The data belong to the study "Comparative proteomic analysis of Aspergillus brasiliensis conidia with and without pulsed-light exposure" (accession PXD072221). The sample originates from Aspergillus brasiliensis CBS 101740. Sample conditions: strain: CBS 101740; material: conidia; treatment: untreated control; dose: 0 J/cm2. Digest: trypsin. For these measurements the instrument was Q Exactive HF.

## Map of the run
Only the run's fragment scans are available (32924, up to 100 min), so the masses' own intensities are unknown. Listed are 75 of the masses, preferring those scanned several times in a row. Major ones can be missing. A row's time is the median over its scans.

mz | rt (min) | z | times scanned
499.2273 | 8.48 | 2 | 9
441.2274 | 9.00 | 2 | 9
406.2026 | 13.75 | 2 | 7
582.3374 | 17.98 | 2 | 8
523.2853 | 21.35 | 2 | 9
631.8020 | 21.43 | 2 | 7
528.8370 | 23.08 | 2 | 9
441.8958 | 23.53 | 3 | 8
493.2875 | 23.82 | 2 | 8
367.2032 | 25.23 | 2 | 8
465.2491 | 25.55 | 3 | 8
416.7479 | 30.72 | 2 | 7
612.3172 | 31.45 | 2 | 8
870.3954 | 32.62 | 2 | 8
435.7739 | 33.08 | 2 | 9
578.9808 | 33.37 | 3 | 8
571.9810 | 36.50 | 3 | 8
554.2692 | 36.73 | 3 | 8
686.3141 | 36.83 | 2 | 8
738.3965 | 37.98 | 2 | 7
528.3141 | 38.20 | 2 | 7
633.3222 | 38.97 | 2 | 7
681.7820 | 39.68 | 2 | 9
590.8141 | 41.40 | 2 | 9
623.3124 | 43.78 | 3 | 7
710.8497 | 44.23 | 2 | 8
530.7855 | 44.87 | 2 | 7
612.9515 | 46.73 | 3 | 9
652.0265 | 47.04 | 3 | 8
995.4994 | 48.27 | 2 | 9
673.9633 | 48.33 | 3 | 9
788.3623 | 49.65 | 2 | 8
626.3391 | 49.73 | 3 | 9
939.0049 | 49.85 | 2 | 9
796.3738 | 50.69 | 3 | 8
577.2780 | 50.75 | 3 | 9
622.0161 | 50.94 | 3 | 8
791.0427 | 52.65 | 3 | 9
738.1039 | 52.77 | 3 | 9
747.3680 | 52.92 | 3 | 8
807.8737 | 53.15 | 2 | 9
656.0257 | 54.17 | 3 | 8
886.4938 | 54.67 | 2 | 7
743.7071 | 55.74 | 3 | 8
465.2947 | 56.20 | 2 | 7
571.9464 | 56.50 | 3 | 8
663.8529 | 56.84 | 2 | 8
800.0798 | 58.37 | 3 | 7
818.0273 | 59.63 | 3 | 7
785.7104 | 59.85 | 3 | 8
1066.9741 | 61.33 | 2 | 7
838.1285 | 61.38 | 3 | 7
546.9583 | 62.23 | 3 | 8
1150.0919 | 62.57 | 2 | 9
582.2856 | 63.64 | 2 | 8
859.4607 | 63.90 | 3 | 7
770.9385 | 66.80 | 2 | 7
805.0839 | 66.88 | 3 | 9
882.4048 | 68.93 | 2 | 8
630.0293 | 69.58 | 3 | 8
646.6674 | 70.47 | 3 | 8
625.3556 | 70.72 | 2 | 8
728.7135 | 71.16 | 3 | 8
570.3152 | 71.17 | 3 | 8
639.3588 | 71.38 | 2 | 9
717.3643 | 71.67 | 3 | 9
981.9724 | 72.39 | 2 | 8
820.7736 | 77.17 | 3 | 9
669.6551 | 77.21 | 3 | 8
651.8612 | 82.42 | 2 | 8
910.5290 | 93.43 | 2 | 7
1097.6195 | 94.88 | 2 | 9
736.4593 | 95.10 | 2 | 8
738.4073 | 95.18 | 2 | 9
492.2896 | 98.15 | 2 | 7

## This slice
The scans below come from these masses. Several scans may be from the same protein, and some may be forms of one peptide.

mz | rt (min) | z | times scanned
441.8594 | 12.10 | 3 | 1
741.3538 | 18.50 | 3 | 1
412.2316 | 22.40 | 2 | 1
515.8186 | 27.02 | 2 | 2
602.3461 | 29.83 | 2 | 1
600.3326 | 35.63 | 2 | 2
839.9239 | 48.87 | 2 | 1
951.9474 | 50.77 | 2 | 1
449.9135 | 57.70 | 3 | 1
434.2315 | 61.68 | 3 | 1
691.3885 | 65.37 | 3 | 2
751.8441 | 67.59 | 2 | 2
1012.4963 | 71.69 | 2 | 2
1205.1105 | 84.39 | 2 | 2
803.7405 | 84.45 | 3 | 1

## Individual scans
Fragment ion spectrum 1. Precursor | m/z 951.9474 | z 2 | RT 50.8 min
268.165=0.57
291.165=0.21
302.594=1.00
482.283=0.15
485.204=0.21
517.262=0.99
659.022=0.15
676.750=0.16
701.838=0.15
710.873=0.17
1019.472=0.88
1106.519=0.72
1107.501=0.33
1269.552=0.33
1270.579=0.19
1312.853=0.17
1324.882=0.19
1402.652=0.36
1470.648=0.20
Possible identities:
  ATIFSNYSPYNQPEGSK, good, 90%
Fragment assignments: 517.262: y5, 1019.472: y9, 1106.519: y10, 268.165: b3-H2O, 1269.552: y11, 291.165: y3, 1470.648: y13

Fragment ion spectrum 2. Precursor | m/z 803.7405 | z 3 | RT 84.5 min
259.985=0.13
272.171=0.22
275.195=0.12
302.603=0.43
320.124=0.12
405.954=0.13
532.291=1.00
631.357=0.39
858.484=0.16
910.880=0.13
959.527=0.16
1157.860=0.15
Possible identities:
  FDGALNVDLTEFQTNLVP(+15.99)FPR, speculative, 30%
  FDGALNVDLTEFQTNLVPFP(+15.99)R, speculative, 5%
Same sequence; the site is what is uncertain.
Fragment assignments, assuming the first: 532.291: y4, 631.357: y5, 272.171: y2, 858.484: y7, 959.527: y8, 320.124: b3

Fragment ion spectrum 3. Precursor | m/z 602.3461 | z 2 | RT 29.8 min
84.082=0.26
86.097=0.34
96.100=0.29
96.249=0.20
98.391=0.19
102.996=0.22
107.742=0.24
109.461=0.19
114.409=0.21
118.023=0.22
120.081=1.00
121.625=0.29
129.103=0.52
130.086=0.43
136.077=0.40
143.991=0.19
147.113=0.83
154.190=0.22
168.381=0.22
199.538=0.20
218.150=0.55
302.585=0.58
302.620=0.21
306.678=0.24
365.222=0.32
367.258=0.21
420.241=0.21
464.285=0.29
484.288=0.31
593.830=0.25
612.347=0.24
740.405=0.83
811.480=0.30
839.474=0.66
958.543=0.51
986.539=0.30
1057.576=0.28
Possible identities:
  RLVDGAQVFAK, firm, 99%
Fragment assignments: 120.081: imm F, 147.113: y1, 740.405: b7, 839.474: b8, 218.150: y2, 129.103: y1-H2O, 958.543: a9, 130.086: y1-NH3, 86.097: imm L/I, 365.222: y3, 484.288: b4, 986.539: b9, 811.480: a8, 464.285: y4, 1057.576: b10, 84.082: imm K-NH3, 593.830: precursor-NH3++, 306.678: b6++, 612.347: b6, 420.241: b8++

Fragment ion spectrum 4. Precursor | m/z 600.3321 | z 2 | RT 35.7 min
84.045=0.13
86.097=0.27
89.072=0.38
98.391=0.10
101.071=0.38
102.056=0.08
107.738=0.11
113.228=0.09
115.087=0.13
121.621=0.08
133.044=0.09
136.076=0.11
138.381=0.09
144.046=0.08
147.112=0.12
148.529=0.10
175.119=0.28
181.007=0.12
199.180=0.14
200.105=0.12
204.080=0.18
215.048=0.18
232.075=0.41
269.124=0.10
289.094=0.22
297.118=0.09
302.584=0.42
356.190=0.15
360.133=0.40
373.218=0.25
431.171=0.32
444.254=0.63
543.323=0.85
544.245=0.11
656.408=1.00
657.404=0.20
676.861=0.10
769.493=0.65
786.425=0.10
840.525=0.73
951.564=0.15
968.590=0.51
Possible identities:
  AC(+57.02)QALIVAPTR, firm, 99%
Fragment assignments: 656.408: y6, 543.323: y5, 840.525: y8, 769.493: y7, 444.254: y4, 968.590: y9, 232.075: b2, 360.133: b3, 101.071: imm Q, 431.171: b4, 175.119: y1, 86.097: imm L/I, 373.218: y3, 289.094: C(+57.02)Q internal, 204.080: a2, 356.190: y3-NH3, 951.564: y9-NH3, 84.045: imm Q-NH3, 133.044: imm C(cam)

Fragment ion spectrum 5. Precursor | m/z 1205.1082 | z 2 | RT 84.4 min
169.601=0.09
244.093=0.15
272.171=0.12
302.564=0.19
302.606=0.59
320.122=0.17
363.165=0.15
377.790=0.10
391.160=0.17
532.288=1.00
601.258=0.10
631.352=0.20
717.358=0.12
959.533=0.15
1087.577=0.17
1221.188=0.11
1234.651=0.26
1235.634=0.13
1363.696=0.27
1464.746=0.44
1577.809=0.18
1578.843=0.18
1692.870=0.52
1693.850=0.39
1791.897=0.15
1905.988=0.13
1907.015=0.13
Possible identities:
  FDGALNVDLTEFQTNLVP(+15.99)FPR, fair, 70%
Fragment assignments: 532.288: y4, 1692.870: y14, 1464.746: y12, 1363.696: y11, 1234.651: y10, 631.352: y5, 1577.809: y13, 391.160: b4, 1087.577: y9, 320.122: b3, 1791.897: y15, 244.093: DGA internal, 959.533: y8, 363.165: a4, 1905.988: y16, 272.171: y2, 717.358: b7, 601.258: b6-NH3

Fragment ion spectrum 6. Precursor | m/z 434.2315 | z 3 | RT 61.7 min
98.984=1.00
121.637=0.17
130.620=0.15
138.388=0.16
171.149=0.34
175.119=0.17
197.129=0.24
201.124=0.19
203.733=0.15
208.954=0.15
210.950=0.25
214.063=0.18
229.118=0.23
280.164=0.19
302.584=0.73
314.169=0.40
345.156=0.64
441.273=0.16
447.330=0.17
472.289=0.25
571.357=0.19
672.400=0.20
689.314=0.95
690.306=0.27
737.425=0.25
Possible identities: not identified

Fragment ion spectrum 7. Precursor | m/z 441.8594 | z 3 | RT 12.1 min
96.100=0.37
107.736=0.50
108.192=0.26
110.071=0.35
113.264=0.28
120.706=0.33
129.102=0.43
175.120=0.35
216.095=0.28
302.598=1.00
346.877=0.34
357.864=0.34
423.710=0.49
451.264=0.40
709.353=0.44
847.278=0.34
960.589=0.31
Possible identities:
  TNM(+15.99)DHEEYLR, firm, 99%
Fragment assignments: 423.710: y6++, 709.353: y5, 451.264: y3, 110.071: imm H, 175.120: y1, 216.095: b2

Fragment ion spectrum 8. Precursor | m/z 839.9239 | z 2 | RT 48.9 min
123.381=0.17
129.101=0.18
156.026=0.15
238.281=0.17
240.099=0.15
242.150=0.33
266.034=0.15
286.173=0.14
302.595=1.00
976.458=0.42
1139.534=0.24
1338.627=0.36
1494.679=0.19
Possible identities:
  AIGVAQYGSVDNLESR, good, 90%
Fragment assignments: 976.458: y9, 1338.627: y12, 242.150: b3, 1139.534: y10

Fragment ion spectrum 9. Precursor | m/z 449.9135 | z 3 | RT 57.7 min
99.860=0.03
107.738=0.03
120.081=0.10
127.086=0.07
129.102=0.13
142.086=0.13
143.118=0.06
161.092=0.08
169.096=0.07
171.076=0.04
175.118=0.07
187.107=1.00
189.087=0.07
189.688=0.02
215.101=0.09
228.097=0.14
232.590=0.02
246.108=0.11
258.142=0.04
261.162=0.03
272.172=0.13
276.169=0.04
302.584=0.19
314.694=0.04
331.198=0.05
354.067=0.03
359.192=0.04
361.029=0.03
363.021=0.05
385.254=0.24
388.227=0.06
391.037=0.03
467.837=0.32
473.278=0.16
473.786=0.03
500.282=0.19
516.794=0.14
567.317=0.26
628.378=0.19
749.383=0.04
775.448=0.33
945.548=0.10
Possible identities:
  DVTSGIFKDIPR, firm, 99%
Fragment assignments: 187.107: a2, 775.448: y6, 567.317: y10++, 385.254: y3, 628.378: y5, 500.282: y4, 473.278: y8++, 228.097: TSG-H2O internal, 516.794: y9++, 272.172: y2, 246.108: TSG internal, 945.548: y8, 120.081: imm F, 215.101: b2, 161.092: TS-CO internal, 175.118: y1, 189.087: TS internal, 388.227: y6++, 359.192: TSGI internal, 171.076: TS-H2O internal, 314.694: y5++, 276.169: FK internal, 258.142: SGI internal, 261.162: IF internal

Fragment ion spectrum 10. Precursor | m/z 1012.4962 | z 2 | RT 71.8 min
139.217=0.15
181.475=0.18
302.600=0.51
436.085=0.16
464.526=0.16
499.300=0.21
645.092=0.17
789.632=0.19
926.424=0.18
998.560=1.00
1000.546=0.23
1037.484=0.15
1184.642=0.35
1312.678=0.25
Possible identities:
  FSDAAGYQWPLTSTPNRL, tentative, 60%
Fragment assignments: 998.560: y9, 1184.642: y10, 1312.678: y11, 499.300: y4

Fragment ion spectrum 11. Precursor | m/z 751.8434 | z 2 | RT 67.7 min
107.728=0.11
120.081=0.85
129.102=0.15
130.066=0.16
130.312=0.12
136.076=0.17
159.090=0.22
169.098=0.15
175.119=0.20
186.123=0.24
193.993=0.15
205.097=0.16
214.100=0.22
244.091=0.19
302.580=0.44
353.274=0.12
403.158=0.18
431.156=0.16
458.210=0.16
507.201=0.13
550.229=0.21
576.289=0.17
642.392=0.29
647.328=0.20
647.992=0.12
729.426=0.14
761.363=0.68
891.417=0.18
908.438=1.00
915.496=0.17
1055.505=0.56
Possible identities:
  FGNEFFNATWNR, firm, 99%
Fragment assignments: 908.438: y7, 120.081: imm F, 761.363: y6, 1055.505: y8, 159.090: imm W, 647.328: y5, 175.119: y1, 244.091: NE internal, 891.417: y7-NH3, 576.289: y4, 205.097: b2, 431.156: b4-NH3, 458.210: y3-NH3

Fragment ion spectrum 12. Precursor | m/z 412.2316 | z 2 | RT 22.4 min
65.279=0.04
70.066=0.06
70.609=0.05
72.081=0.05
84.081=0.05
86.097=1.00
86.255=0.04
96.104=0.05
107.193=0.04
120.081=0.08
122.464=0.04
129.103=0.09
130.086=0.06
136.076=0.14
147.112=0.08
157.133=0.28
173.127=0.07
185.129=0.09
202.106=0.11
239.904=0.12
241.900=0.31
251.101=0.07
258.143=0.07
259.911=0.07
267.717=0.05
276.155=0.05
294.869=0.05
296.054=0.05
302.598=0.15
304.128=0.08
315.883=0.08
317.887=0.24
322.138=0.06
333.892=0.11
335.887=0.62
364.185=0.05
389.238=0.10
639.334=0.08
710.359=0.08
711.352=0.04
Possible identities:
  LASYLEK, fair, 80%
Fragment assignments: 86.097: imm L/I, 157.133: a2, 136.076: imm Y, 389.238: y3, 129.103: y1-H2O, 185.129: b2, 639.334: y5, 304.128: ASY-H2O internal, 147.112: y1, 251.101: SY internal, 258.143: y2-H2O, 130.086: y1-NH3, 322.138: ASY internal, 276.155: y2, 364.185: SYL internal, 84.081: imm K-NH3

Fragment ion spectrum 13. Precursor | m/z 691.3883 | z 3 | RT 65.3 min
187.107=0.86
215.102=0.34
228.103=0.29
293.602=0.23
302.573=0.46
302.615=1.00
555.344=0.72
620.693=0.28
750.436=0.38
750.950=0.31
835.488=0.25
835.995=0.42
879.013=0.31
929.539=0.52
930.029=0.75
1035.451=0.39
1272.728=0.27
Compared with scan 9, this peptide measures about 724.42 Da heavier. The peaks in common include scan 9's b2. Shifted by that mass, divided by the ion's charge: that scan's y6++ to 750.436 (y12++ here), y8++ to 835.488 (y14++ here), y9++ to 879.013 (y15++ here), y10++ to 929.539 (y16++ here).
Possible identities:
  DVTSGIFKDIPRNELVIR, good, 90%
Fragment assignments: 187.107: a2, 555.344: y9++, 929.539: y16++, 835.995: y14++ iso1, 750.436: y12++, 215.102: b2, 879.013: y15++, 835.488: y14++

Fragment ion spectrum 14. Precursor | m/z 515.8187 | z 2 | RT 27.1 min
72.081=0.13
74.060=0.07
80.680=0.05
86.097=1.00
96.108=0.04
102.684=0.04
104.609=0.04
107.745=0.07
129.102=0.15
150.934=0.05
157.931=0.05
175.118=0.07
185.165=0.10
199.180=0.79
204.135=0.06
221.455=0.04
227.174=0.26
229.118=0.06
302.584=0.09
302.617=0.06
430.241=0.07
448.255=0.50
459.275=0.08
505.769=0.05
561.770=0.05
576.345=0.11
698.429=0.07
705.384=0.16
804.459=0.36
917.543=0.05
Possible identities:
  IIVEKPFGK, firm, 99%
Fragment assignments: 86.097: imm L/I, 199.180: a2, 448.255: y4, 804.459: y7, 227.174: b2, 705.384: y6, 129.102: y1-H2O, 72.081: imm V, 576.345: y5, 459.275: y8++, 430.241: y4-H2O, 229.118: VE internal, 204.135: y2, 917.543: y8

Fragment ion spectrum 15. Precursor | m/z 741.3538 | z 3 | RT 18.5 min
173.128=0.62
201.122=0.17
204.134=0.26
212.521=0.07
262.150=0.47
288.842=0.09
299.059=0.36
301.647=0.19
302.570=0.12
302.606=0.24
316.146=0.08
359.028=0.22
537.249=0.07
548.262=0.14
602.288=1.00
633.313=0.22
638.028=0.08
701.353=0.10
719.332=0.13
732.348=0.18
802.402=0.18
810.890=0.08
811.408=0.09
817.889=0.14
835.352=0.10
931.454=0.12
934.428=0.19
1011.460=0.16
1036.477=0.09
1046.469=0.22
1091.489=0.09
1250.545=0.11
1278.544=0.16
Possible identities:
  SLDGSKPAYKEDETVPQDSR, good, 90%
Fragment assignments: 602.288: y5, 173.128: a2, 262.150: y2, 1046.469: y9, 301.647: y5++, 802.402: y7, 201.122: b2, 1011.460: y18++, 817.889: y14++, 931.454: y8, 701.353: y6, 810.890: b15++, 316.146: b3

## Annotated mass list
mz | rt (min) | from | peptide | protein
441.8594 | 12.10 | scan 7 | TNM(+15.99)DHEEYLR | Glucose-6-phosphate 1-dehydrogenase (A0A1L9UVB2)
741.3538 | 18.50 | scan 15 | SLDGSKPAYKEDETVPQDSR | Glucose-6-phosphate 1-dehydrogenase (A0A1L9UVB2)
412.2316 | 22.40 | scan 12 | LASYLEK (uncertain) | -
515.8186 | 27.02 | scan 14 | IIVEKPFGK | Glucose-6-phosphate 1-dehydrogenase (A0A1L9UVB2)
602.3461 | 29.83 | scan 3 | RLVDGAQVFAK | Amine oxidase domain-containing protein (A0A1L9UWC2)
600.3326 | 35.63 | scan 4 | AC(+57.02)QALIVAPTR | RNA helicase (A0A1L9UVV3)
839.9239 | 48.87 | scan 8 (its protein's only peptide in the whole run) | AIGVAQYGSVDNLESR | Enoyl reductase (ER) domain-containing protein (A0A1L9UDJ8) (rests on one peptide)
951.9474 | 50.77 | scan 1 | ATIFSNYSPYNQPEGSK | Amine oxidase domain-containing protein (A0A1L9UWC2)
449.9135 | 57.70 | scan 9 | DVTSGIFKDIPR | Glucose-6-phosphate 1-dehydrogenase (A0A1L9UVB2)
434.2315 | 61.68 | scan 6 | no label | -
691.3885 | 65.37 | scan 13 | DVTSGIFKDIPRNELVIR | Glucose-6-phosphate 1-dehydrogenase (A0A1L9UVB2)
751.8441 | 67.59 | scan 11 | FGNEFFNATWNR | Glucose-6-phosphate 1-dehydrogenase (A0A1L9UVB2)
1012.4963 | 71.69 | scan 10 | FSDAAGYQWPLTSTPNRL (uncertain) | Glucose-6-phosphate 1-dehydrogenase (A0A1L9UVB2), if the peptide is right
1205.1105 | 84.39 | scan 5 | FDGALNVDLTEFQTNLVP(+15.99)FPR (uncertain) | Tubulin alpha chain (A0A1L9UBJ2), if the peptide is right
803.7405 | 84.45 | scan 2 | FDGALNVDLTEFQTNLVP(+15.99)FPR (only a guess) | Tubulin alpha chain (A0A1L9UBJ2), if the peptide is right

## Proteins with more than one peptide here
- Scans 1 and 3: 2 peptides of Amine oxidase domain-containing protein (ASPBRDRAFT_38309, A0A1L9UWC2). These scans cover residues 350-366 and 518-528 of its 532 residues.
- Scans 7, 9, 11, 13, 14 and 15: 6 peptides of Glucose-6-phosphate 1-dehydrogenase (ASPBRDRAFT_37954, A0A1L9UVB2). These scans cover residues 48-57, 144-152, 193-204, 288-307 and 349-366 of its 494 residues. Scan 10 may belong here too.